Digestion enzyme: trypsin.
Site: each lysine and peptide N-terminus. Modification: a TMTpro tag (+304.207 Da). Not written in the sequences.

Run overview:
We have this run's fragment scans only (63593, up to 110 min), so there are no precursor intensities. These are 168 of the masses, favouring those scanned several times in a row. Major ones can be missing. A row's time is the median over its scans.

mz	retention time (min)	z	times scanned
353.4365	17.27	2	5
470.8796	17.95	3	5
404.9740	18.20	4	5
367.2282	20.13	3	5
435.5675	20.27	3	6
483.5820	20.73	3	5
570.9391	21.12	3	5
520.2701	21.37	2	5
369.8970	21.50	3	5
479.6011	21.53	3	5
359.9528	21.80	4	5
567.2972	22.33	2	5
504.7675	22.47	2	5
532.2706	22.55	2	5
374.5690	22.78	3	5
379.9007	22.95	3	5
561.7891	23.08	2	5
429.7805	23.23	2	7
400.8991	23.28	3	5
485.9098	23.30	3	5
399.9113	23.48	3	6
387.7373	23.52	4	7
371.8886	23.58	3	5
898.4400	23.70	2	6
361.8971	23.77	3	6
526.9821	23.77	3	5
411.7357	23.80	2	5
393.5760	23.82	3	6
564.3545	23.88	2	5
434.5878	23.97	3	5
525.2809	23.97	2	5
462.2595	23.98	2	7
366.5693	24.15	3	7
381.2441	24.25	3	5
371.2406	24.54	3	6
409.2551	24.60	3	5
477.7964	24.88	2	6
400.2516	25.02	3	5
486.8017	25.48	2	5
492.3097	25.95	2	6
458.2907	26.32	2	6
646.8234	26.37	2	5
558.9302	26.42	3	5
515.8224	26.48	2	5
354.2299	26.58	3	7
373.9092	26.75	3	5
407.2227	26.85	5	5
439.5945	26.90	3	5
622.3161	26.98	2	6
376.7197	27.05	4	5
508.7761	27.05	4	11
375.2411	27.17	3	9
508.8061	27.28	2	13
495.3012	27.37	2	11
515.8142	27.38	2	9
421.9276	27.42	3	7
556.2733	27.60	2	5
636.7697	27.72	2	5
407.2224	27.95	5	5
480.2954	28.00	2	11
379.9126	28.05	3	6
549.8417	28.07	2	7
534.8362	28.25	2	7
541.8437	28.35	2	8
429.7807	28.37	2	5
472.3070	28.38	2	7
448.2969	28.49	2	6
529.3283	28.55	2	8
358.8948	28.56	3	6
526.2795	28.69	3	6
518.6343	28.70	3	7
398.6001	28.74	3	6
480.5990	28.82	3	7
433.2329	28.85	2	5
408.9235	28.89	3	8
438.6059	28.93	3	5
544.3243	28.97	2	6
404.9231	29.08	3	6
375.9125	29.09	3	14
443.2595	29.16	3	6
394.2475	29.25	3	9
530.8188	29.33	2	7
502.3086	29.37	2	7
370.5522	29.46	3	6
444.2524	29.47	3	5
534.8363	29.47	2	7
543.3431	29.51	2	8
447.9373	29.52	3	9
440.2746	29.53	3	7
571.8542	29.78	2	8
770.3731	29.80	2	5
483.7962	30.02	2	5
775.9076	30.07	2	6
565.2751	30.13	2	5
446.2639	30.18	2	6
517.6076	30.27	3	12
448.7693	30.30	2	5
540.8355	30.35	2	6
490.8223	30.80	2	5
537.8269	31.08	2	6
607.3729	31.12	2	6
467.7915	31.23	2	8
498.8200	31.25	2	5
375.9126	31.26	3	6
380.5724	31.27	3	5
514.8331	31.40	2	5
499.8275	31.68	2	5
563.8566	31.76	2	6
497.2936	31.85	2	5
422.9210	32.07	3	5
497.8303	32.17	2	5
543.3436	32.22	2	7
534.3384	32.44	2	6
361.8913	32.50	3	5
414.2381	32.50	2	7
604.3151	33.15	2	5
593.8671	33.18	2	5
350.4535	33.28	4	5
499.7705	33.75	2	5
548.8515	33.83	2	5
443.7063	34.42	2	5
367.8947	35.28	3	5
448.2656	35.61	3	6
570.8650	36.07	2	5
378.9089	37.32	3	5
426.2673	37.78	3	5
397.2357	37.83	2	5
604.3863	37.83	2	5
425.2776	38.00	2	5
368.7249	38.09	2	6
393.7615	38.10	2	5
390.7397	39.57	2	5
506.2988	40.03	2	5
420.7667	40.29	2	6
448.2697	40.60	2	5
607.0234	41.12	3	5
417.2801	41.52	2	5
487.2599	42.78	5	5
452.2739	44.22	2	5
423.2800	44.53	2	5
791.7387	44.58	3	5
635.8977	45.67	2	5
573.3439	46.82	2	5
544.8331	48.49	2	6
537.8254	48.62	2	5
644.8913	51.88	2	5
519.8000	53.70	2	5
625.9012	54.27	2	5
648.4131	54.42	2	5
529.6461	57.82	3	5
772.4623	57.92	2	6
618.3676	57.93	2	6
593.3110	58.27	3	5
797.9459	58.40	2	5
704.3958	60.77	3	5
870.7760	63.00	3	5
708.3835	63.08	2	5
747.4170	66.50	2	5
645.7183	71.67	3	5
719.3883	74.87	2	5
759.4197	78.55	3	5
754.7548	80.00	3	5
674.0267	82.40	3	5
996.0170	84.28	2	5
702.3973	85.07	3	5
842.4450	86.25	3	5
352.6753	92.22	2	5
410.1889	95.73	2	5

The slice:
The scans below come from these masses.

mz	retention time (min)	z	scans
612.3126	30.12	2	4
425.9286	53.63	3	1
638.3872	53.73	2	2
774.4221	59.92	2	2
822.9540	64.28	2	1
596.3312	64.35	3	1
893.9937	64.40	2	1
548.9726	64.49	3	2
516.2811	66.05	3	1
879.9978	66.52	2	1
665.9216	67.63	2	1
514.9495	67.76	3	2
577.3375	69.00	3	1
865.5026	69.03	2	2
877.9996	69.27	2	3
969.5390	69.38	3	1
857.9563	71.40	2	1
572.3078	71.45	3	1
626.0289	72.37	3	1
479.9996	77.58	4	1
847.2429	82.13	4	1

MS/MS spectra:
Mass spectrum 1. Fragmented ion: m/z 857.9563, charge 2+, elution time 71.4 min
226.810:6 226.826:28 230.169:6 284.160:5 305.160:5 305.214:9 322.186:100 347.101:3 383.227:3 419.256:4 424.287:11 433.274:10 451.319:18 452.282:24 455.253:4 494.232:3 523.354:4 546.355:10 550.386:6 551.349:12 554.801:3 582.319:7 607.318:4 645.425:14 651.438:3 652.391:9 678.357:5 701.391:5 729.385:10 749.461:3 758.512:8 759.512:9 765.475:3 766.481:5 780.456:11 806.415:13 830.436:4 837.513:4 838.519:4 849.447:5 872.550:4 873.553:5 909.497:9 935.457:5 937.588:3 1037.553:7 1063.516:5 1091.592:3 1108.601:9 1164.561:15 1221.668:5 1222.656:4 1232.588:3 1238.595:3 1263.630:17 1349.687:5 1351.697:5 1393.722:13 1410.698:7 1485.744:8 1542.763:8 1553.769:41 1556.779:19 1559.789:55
Best hit: FVTQEQALGDFR (high)
Fragment matches:
y2	322.186
y4	494.232
y5	607.318
y6	678.357
y7	806.415
y8	935.457
y9	1063.516
y10	1164.561
y11	1263.630
b1	452.282
b2	551.349
b3	652.391
b4	780.456
b5	909.497
b6	1037.553
b7	1108.601
b8	1221.668
b10	1393.722
y2-NH3	305.160
a1	424.287
a2	523.354
prec-NH3++	849.447
intact tag	305.214

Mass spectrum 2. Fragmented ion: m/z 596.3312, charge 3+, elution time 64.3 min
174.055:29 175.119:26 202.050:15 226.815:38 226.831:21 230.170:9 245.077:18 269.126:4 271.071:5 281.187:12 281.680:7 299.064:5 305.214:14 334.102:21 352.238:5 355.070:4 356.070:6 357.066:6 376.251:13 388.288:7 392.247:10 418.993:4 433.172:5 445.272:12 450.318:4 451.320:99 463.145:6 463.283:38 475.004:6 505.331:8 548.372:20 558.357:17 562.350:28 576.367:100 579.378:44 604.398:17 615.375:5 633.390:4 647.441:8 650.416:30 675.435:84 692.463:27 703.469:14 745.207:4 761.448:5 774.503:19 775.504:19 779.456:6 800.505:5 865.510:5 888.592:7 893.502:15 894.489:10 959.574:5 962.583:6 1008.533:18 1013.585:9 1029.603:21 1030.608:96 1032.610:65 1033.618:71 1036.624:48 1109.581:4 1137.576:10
Best hit: ASLVW[Dioxidation]DEAQK (fairly high)
Fragment matches:
y1	451.320
y2	579.378
y3	650.416
y4	779.456
y5	894.489
b1	376.251
b2	463.283
b3	576.367
b4	675.435
b5	893.502
b6	1008.533
b7	1137.576
y2-NH3	562.350
y2-NH3++	281.680
y3-NH3	633.390
y4-H2O	761.448
b2-H2O	445.272
b3-H2O	558.357
a3	548.372
a4	647.441
a5	865.510
a7	1109.581
internal DE	245.077
internal W[Dioxidation]D	334.102
internal VW[Dioxidation]D	433.172
internal W[Dioxidation]DE	463.145
intact tag	305.214

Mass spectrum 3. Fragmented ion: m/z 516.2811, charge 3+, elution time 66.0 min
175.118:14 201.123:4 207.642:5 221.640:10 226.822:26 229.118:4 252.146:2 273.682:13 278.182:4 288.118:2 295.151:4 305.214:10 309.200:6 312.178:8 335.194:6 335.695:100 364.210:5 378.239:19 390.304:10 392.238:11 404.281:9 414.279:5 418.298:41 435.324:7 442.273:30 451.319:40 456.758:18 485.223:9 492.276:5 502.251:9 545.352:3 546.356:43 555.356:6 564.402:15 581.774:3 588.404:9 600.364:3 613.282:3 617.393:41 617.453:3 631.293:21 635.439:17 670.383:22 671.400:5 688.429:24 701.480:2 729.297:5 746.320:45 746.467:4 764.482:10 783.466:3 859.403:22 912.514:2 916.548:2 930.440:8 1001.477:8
Best hit: IQAALDEW[Trp->Kynurenin]HR (fairly high)
Fragment matches:
y1	175.118
y2	312.178
y3	502.251
y4	631.293
y5	746.320
y6	859.403
y7	930.440
y8	1001.477
b1	418.298
b2	546.356
b3	617.393
b4	688.429
b6	916.548
y2-NH3	295.151
y3-NH3	485.223
y4-H2O	613.282
y5-NH3	729.297
b3-NH3	600.364
b4-NH3	671.400
a1	390.304
internal LD-CO	201.123
internal LD	229.118
intact tag	305.214

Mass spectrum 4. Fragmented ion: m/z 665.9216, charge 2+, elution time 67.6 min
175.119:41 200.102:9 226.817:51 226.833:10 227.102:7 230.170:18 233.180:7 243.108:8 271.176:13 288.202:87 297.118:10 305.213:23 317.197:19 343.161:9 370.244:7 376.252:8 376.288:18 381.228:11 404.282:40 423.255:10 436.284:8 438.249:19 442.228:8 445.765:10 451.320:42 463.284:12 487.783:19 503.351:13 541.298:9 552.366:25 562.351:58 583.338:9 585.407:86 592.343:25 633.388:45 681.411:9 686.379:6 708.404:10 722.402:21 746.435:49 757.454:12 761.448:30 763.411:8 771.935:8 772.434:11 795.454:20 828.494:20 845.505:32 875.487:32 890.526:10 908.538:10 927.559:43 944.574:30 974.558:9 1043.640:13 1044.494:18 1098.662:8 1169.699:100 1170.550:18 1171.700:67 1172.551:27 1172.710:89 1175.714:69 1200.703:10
Best hit: VVAGDVVVIR (high)
Fragment matches:
y1	175.119
y2	288.202
y5	585.407
y7	757.454
y8	828.494
y9	927.559
b1	404.282
b2	503.351
b5	746.435
b6	845.505
b7	944.574
b8	1043.640
y2-NH3	271.176
y3-NH3	370.244
a1	376.288
internal VAGD	343.161
intact tag	305.213
Another precursor seems to contribute: ASVAQNVILNETK (3+), giving y1 451.320, b2 463.284, y2 552.366, b3 562.351, b4 633.388, y3 681.411, b5 761.448, y4 795.454, b6 875.487, y5 908.538, b7 974.558

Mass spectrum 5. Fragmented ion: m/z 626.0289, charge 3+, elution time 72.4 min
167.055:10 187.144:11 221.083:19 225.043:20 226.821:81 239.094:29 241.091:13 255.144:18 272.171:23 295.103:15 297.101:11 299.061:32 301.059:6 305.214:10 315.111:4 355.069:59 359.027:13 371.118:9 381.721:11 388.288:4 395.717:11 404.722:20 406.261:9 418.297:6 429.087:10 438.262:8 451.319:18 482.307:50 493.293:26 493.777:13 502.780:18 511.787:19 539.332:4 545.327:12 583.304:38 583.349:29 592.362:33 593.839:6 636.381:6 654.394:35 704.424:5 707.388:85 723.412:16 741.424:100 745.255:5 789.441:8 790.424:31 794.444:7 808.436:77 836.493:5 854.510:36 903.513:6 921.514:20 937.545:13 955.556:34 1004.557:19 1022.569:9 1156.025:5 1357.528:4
Best hit: TSVDTLTLSATPIPR (high)
Fragment matches:
y2	272.171
y4	482.307
y6	654.394
y7	741.424
y8	854.510
y9	955.556
b1	406.261
b2	493.293
b3	592.362
b4	707.388
b5	808.436
b6	921.514
b7	1022.569
y2-NH3	255.144
y6-H2O	636.381
y7-H2O	723.412
y8-H2O	836.493
y9-H2O	937.545
b5-H2O	790.424
b6-H2O	903.513
b7-H2O	1004.557
intact tag	305.214

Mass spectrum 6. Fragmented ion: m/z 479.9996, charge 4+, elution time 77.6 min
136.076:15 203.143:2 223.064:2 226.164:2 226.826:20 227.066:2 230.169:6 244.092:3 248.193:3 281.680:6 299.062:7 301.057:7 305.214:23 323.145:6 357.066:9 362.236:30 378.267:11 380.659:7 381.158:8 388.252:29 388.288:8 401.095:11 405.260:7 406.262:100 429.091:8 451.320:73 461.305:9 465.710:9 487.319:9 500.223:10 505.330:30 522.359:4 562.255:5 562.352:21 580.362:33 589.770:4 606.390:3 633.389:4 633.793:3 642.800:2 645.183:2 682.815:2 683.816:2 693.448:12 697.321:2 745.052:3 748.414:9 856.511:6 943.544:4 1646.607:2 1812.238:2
Best hit: unidentified

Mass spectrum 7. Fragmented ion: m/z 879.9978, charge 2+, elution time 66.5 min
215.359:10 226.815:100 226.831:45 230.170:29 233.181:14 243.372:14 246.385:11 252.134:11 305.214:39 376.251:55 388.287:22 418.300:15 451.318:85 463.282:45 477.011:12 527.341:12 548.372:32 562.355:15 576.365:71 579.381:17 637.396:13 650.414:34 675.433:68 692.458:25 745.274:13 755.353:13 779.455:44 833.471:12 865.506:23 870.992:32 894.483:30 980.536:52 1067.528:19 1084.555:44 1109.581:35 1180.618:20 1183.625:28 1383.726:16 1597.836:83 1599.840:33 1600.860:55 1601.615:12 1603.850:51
Compared with scan 2, this peptide measures about 27.99 Da lighter. Shared peaks include that scan's b2, b3, b4, y1, y2, y3, y4 and y5. Shifted by that mass: scan 2's b5 to 865.506, b6 to 980.536, b7 to 1109.581.
Best hit: ASLVW[Trp->Kynurenin]DEAQK (fairly high)
Fragment matches:
y1	451.318
y2	579.381
y3	650.414
y4	779.455
y5	894.483
y6	1084.555
y7	1183.625
b1	376.251
b2	463.282
b3	576.365
b4	675.433
b5	865.506
b6	980.536
b7	1109.581
b8	1180.618
y2-NH3	562.355
y6-NH3	1067.528
a3	548.372
prec-H2O++	870.992
intact tag	305.214

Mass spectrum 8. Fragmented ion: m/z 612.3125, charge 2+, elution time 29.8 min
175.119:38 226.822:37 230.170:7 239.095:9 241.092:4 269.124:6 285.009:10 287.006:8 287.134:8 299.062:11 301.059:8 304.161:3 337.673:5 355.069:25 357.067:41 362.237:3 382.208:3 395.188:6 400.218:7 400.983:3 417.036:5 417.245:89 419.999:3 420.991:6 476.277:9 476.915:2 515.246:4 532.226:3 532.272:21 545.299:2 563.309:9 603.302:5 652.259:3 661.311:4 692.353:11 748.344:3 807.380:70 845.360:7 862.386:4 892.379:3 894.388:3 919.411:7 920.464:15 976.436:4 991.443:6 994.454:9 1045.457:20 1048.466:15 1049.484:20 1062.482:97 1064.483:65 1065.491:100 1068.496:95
Best hit: GNSEDLER (high)
Fragment matches:
y1	175.119
y2	304.161
y3	417.245
y4	532.272
y5	661.311
y6	748.344
y7	862.386
b1	362.237
b2	476.277
b3	563.309
b4	692.353
b5	807.380
b6	920.464
y2-NH3	287.134
y3-NH3	400.218
y4-NH3	515.246
y7-NH3	845.360
b3-H2O	545.299
prec-H2O++	603.302

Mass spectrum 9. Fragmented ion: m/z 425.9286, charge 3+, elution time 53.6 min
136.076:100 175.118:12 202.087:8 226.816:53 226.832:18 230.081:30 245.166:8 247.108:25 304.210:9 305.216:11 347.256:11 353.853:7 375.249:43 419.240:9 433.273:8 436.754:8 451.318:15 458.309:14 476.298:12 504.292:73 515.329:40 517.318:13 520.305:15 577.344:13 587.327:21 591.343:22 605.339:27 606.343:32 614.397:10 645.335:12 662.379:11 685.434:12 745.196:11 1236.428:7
Best hit: QSAAVGGLIR (high)
Fragment matches:
y1	175.118
y4	458.309
y5	515.329
y6	614.397
y7	685.434
b1	433.273
b2	520.305
b3	591.343
b4	662.379
intact tag	305.216

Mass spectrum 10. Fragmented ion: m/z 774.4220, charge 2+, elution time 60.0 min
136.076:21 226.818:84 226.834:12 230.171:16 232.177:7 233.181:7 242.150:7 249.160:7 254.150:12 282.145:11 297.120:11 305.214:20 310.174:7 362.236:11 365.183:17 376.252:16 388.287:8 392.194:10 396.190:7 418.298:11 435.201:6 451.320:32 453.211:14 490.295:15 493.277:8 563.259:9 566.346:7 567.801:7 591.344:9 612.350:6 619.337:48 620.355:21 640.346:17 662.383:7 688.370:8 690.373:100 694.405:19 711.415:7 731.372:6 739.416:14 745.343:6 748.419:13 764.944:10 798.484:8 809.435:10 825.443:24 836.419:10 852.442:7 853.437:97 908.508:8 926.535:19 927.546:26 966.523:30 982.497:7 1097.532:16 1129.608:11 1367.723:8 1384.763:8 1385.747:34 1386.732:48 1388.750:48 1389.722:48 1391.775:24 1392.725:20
Best hit: GMFVDQDK (fairly high)
Fragment matches:
y1	451.320
y2	566.346
y3	694.405
y4	809.435
y5	908.508
b1	362.236
b2	493.277
b3	640.346
b4	739.416
b6	982.497
b7	1097.532
b5-H2O	836.419
a3	612.350
a4	711.415
intact tag	305.214

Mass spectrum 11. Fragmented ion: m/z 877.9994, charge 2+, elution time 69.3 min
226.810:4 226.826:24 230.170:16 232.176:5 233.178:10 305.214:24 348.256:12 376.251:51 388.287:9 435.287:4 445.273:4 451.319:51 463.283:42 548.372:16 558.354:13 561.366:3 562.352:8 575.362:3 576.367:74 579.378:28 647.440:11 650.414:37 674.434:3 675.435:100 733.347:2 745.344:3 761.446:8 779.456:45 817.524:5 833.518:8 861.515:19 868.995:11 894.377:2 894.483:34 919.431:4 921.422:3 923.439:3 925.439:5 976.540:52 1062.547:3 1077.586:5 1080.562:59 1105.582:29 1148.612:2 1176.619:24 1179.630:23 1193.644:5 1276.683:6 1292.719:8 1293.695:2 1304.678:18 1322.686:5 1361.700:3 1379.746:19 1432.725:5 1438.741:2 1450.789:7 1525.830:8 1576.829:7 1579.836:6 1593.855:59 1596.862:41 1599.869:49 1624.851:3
Compared with scan 7, the neutral mass is about 4.00 Da lighter. The peaks in common include that scan's b2, b3, b4, y1, y2, y3, y4 and y5. Shifted by that mass: scan 7's b5 to 861.515, b6 to 976.540, b7 to 1105.582, b8 to 1176.619, y6 to 1080.562.
Best hit: ASLVWDEAQK (high)
Fragment matches:
y1	451.319
y2	579.378
y3	650.414
y4	779.456
y5	894.483
y6	1080.562
y7	1179.630
y8	1292.719
y9	1379.746
b1	376.251
b2	463.283
b3	576.367
b4	675.435
b5	861.515
b6	976.540
b7	1105.582
b8	1176.619
b9	1304.678
y2-H2O	561.366
y2-NH3	562.352
y4-H2O	761.446
y6-H2O	1062.547
b2-H2O	445.273
b3-H2O	558.354
a1	348.256
a2	435.287
a3	548.372
a4	647.440
a5	833.518
a7	1077.586
a9	1276.683
prec-H2O++	868.995
intact tag	305.214

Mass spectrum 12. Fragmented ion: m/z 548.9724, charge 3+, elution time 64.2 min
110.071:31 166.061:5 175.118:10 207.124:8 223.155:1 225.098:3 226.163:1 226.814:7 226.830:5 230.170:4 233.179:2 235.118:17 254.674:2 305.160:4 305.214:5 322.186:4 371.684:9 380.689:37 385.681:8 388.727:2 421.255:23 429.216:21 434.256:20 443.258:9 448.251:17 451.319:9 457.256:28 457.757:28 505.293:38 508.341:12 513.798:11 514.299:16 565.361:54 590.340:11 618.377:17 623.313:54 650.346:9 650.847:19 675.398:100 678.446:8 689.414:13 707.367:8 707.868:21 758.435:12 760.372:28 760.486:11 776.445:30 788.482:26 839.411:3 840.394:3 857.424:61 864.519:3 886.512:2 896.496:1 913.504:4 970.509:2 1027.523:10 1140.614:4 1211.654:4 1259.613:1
Best hit: EALGLPHSDVFR (high)
Fragment matches:
y1	175.118
y2	322.186
y3	421.255
y5	623.313
y6	760.372
y6++	380.689
y7	857.424
y7++	429.216
y8	970.509
y9	1027.523
y10	1140.614
y11	1211.654
b1	434.256
b2	505.293
b3	618.377
b4	675.398
b5	788.482
y2-NH3	305.160
y6-H2O++	371.684
y7-H2O	839.411
y7-NH3	840.394
a5	760.486
internal PH-CO	207.124
internal HS	225.098
internal PH	235.118
imm H	110.071
intact tag	305.214

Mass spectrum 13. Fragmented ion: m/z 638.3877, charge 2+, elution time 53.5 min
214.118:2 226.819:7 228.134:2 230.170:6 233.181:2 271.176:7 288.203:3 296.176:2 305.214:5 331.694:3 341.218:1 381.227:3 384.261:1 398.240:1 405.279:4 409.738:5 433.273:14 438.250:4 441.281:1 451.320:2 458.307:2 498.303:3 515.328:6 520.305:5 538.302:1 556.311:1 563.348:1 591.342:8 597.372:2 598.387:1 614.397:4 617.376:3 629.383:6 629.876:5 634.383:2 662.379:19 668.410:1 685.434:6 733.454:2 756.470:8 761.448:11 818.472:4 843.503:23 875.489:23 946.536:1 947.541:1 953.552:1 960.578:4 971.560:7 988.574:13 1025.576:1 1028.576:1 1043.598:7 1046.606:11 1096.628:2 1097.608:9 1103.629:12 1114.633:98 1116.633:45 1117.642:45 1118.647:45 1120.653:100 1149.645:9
Same neutral mass as scan 9, in a different charge state and at about the same time. Recurring here: scan 9's b1, b2, b3, b4, y4, y5, y6 and y7.
Best hit: QSAAVGGLIR (high)
Fragment matches:
y2	288.203
y4	458.307
y5	515.328
y6	614.397
y7	685.434
y8	756.470
y9	843.503
b1	433.273
b2	520.305
b3	591.342
b4	662.379
b5	761.448
b6	818.472
b7	875.489
b8	988.574
y2-NH3	271.176
y3-NH3	384.261
y4-NH3	441.281
y5-NH3	498.303
y6-NH3	597.372
y7-NH3	668.410
a1	405.279
a3	563.348
a4	634.383
a5	733.454
a8	960.578
prec-H2O++	629.383
prec-NH3++	629.876
internal VGG	214.118
internal AVG	228.134
internal GGLI	341.218
intact tag	305.214

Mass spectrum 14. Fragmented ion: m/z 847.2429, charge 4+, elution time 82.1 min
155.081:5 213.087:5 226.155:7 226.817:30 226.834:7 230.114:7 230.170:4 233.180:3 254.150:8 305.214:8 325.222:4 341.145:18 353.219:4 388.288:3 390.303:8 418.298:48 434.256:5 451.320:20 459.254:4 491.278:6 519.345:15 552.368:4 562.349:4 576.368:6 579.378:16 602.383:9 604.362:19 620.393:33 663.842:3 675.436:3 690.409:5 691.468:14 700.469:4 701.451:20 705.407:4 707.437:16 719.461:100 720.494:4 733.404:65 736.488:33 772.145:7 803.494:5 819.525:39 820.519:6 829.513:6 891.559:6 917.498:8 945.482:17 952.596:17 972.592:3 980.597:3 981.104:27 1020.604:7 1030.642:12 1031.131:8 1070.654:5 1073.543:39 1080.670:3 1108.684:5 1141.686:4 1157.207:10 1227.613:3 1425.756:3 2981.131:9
Best hit: EGIEPDQPGVVGPIKQIEALQQK (high)
Fragment matches:
y1	451.320
y2	579.378
y3	707.437
y4	820.519
y5	891.559
y6	1020.604
y11++	952.596
y12++	981.104
y13++	1030.642
y15++	1108.684
y16++	1157.207
b1	434.256
b2	491.278
b3	604.362
b4	733.404
b6	945.482
b7	1073.543
b9	1227.613
b11	1425.756
y2-NH3	562.349
y3-NH3	690.409
y4-NH3	803.494
y12-NH3++	972.592
a3	576.368
a4	705.407
internal PGV	254.150
internal PDQ	341.145
internal PGVV	353.219
internal GPIK	700.469
intact tag	305.214

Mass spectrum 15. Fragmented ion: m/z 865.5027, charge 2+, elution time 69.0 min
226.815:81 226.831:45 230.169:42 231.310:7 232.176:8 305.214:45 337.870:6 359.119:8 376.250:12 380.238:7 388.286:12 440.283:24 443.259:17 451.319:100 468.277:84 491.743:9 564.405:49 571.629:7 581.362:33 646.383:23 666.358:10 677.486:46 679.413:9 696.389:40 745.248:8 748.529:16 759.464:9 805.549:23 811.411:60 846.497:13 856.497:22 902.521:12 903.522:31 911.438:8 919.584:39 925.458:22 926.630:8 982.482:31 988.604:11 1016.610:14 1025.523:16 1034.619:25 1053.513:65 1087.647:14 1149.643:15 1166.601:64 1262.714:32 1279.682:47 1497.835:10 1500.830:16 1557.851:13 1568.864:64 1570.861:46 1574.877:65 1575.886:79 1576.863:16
Best hit: YIDDNGALLK (high)
Fragment matches:
y1	451.319
y2	564.405
y3	677.486
y4	748.529
y5	805.549
y6	919.584
y7	1034.619
y8	1149.643
y9	1262.714
b1	468.277
b2	581.362
b3	696.389
b4	811.411
b5	925.458
b6	982.482
b7	1053.513
b8	1166.601
b9	1279.682
y7-H2O	1016.610
a1	440.283
a7	1025.523
prec-H2O++	856.497
intact tag	305.214

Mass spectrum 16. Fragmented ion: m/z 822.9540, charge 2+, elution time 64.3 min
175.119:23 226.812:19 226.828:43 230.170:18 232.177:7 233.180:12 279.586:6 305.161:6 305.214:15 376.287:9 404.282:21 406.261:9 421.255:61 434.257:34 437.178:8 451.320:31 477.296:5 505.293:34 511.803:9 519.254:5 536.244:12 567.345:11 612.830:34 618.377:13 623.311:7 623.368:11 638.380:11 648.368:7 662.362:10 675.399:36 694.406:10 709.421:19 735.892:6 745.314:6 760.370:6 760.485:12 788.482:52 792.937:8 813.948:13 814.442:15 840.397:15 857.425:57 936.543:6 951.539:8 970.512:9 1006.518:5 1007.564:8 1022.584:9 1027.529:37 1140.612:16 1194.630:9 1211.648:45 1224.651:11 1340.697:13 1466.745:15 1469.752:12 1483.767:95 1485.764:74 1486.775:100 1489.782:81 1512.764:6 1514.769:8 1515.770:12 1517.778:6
The same neutral mass as scan 12, in a different charge state and at about the same time. The peaks in common include that scan's y3, y5, y6, y7, y8, y9, y10 and y11.
Best hit: EALGLPHSDVFR (high)
Fragment matches:
y1	175.119
y3	421.255
y5	623.311
y6	760.370
y7	857.425
y8	970.512
y9	1027.529
y10	1140.612
y11	1211.648
b1	434.257
b2	505.293
b3	618.377
b4	675.399
b5	788.482
b7	1022.584
b7++	511.803
b9	1224.651
b9++	612.830
b10++	662.362
b11++	735.892
y2-NH3	305.161
y4-NH3	519.254
y7-NH3	840.397
y11-NH3	1194.630
a1	406.261
a2	477.296
a5	760.485
prec-H2O++	813.948
prec-NH3++	814.442
internal PHSD	437.178
internal PHSDV	536.244
intact tag	305.214
Another precursor seems to contribute: VYAAIEAGDK (2+), giving y1 451.320, b2 567.345, y3 623.368, b3 638.380, y4 694.406, b4 709.421, b6 951.539, y7 1007.564

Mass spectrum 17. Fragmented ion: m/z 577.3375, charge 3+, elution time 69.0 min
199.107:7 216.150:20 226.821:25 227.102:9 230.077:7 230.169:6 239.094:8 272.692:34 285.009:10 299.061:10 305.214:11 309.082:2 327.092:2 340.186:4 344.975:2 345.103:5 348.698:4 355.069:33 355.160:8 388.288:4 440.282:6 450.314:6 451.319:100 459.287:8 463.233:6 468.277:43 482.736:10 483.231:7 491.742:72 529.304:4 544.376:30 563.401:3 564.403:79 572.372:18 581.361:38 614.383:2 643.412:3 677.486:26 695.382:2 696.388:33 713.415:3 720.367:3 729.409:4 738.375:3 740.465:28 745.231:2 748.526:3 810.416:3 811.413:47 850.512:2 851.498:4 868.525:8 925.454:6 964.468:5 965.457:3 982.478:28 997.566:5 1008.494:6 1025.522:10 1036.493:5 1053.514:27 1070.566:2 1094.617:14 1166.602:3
The same neutral mass as scan 15, at another charge and at about the same time. Shared peaks include scan 15's b5, b6, b7, b8, y1, y2, y3 and y4.
Best hit: YIDDNGALLK (high)
Fragment matches:
y1	451.319
y2	564.403
y3	677.486
y4	748.526
b1	468.277
b2	581.361
b3	696.388
b4	811.413
b5	925.454
b6	982.478
b7	1053.514
b8	1166.602
b6-H2O	964.468
b6-NH3	965.457
b7-NH3	1036.493
a1	440.282
a7	1025.522
internal DN	230.077
internal DDN	345.103
intact tag	305.214

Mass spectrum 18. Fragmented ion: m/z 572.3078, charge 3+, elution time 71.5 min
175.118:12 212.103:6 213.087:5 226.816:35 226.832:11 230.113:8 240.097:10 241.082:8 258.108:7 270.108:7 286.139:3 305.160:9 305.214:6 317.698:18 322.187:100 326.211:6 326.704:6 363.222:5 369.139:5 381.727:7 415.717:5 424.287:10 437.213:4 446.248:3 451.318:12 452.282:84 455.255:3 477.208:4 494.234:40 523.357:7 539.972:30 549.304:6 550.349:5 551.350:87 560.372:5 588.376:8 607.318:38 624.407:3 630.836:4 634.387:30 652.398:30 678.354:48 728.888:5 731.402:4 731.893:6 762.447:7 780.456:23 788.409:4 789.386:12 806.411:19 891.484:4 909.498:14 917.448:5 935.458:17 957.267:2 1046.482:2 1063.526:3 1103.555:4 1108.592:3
Same neutral mass as scan 1, in a different charge state and at about the same time. The peaks in common include scan 1's b5, b7, y2, y4, y5, y6, y7 and y8.
Best hit: FVTQEQALGDFR (high)
Fragment matches:
y1	175.118
y2	322.187
y3	437.213
y4	494.234
y5	607.318
y6	678.354
y7	806.411
y8	935.458
b1	452.282
b2	551.350
b3	652.398
b4	780.456
b5	909.498
b7	1108.592
y2-NH3	305.160
y4-NH3	477.208
y7-H2O	788.409
y7-NH3	789.386
y8-H2O	917.448
y9-NH3	1046.482
b3-H2O	634.387
b4-H2O	762.447
b5-H2O	891.484
a1	424.287
a2	523.357
a3	624.407
internal TQ-H2O	212.103
internal TQ	230.113
internal QE-H2O	240.097
internal QE	258.108
internal LGD	286.139
intact tag	305.214

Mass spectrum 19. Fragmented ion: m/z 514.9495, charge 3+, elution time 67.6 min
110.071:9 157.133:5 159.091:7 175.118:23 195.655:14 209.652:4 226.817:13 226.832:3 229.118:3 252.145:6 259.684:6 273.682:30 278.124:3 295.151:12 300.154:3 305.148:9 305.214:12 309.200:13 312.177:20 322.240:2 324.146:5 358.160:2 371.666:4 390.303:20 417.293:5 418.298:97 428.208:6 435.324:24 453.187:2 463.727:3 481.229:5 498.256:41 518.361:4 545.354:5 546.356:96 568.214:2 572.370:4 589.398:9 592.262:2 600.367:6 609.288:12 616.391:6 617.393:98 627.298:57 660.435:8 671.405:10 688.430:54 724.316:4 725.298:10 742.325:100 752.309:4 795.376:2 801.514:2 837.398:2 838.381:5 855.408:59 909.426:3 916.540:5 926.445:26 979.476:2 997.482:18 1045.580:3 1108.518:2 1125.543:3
Compared with scan 3, this peptide measures about 3.99 Da lighter. Shared peaks include scan 3's b1, b2, b3, b4, b6, y1 and y2. Moved by the same mass: scan 3's y3 to 498.256, y4 to 627.298, y5 to 742.325, y6 to 855.408, y7 to 926.445.
Best hit: IQAALDEWHR (high)
Fragment matches:
y1	175.118
y2	312.177
y3	498.256
y4	627.298
y5	742.325
y5++	371.666
y6	855.408
y6++	428.208
y7	926.445
y7++	463.727
y8	997.482
y9	1125.543
b1	418.298
b2	546.356
b3	617.393
b4	688.430
b5	801.514
b6	916.540
b7	1045.580
y2-NH3	295.151
y3-NH3	481.229
y4-H2O	609.288
y4-H2O++	305.148
y5-H2O	724.316
y5-NH3	725.298
y6-H2O	837.398
y6-NH3	838.381
y7-NH3	909.426
y8-H2O	979.476
y9-NH3	1108.518
b3-NH3	600.367
b4-NH3	671.405
a1	390.303
a2	518.361
a3	589.398
a4	660.435
internal LD	229.118
internal ALD	300.154
internal WH	324.146
internal LDE	358.160
internal EWH	453.187
internal DEWH	568.214
imm H	110.071
imm W	159.091
intact tag	305.214

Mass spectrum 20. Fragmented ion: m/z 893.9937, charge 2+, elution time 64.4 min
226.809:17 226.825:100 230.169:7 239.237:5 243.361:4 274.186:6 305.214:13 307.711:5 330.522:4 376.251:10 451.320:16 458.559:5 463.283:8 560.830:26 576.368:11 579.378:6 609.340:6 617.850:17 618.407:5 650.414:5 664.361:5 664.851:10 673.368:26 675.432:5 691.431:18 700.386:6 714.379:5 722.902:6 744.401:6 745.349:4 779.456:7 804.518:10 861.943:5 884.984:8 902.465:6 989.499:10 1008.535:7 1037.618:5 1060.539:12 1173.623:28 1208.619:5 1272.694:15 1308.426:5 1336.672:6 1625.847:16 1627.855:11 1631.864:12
The same neutral mass as scan 2, in a different charge state and at about the same time. The peaks in common include that scan's b2, b3, b4, b6, y1, y2, y3 and y4.
Best hit: ASLVW[Dioxidation]DEAQK (fairly high)
Fragment matches:
y1	451.320
y2	579.378
y3	650.414
y4	779.456
b1	376.251
b2	463.283
b3	576.368
b4	675.432
b6	1008.535
b8	1208.619
b9	1336.672
prec-H2O++	884.984
intact tag	305.214

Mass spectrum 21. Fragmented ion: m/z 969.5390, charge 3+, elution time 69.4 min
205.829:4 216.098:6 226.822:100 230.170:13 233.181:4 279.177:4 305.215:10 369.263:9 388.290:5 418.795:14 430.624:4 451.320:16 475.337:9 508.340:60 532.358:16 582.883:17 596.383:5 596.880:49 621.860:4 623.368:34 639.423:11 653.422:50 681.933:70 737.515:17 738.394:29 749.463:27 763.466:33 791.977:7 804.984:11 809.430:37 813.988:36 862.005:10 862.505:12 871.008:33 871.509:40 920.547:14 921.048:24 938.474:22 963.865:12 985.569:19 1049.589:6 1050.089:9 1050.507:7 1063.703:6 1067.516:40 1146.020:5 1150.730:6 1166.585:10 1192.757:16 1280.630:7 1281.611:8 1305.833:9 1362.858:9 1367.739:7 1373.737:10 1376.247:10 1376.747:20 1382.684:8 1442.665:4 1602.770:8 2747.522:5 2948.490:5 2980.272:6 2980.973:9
Best hit: KVLNELGYTNVEEADDGK (high)
Fragment matches:
y1	451.320
y2	508.340
y3	623.368
y4	738.394
y5	809.430
y6	938.474
y7	1067.516
y8	1166.585
y9	1280.630
b1	737.515
b1++	369.263
b2++	418.795
b3++	475.337
b4	1063.703
b4++	532.358
b5	1192.757
b5++	596.880
b6	1305.833
b6++	653.422
b7	1362.858
b7++	681.933
b8++	763.466
b9++	813.988
b10++	871.008
b11++	920.547
b13++	1049.589
b9-H2O++	804.984
b10-H2O++	862.005
prec-NH3+++	963.865
internal TN	216.098
intact tag	305.215
b10-H2O++ iso1	862.505
b10++ iso1	871.509
b11++ iso1	921.048
b13++ iso1	1050.089

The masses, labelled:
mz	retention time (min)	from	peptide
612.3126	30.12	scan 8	GNSEDLER
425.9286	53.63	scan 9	QSAAVGGLIR
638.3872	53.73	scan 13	QSAAVGGLIR
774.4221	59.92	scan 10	GMFVDQDK
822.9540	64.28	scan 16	EALGLPHSDVFR
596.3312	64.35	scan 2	ASLVW[Dioxidation]DEAQK
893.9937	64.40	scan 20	ASLVW[Dioxidation]DEAQK
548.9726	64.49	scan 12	EALGLPHSDVFR
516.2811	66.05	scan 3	IQAALDEW[Trp->Kynurenin]HR
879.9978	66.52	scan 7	ASLVW[Trp->Kynurenin]DEAQK
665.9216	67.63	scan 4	VVAGDVVVIR
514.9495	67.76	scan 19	IQAALDEWHR
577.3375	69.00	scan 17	YIDDNGALLK
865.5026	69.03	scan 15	YIDDNGALLK
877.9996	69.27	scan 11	ASLVWDEAQK
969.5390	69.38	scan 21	KVLNELGYTNVEEADDGK
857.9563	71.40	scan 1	FVTQEQALGDFR
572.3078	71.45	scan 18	FVTQEQALGDFR
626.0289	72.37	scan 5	TSVDTLTLSATPIPR
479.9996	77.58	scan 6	unlabelled
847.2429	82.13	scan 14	EGIEPDQPGVVGPIKQIEALQQK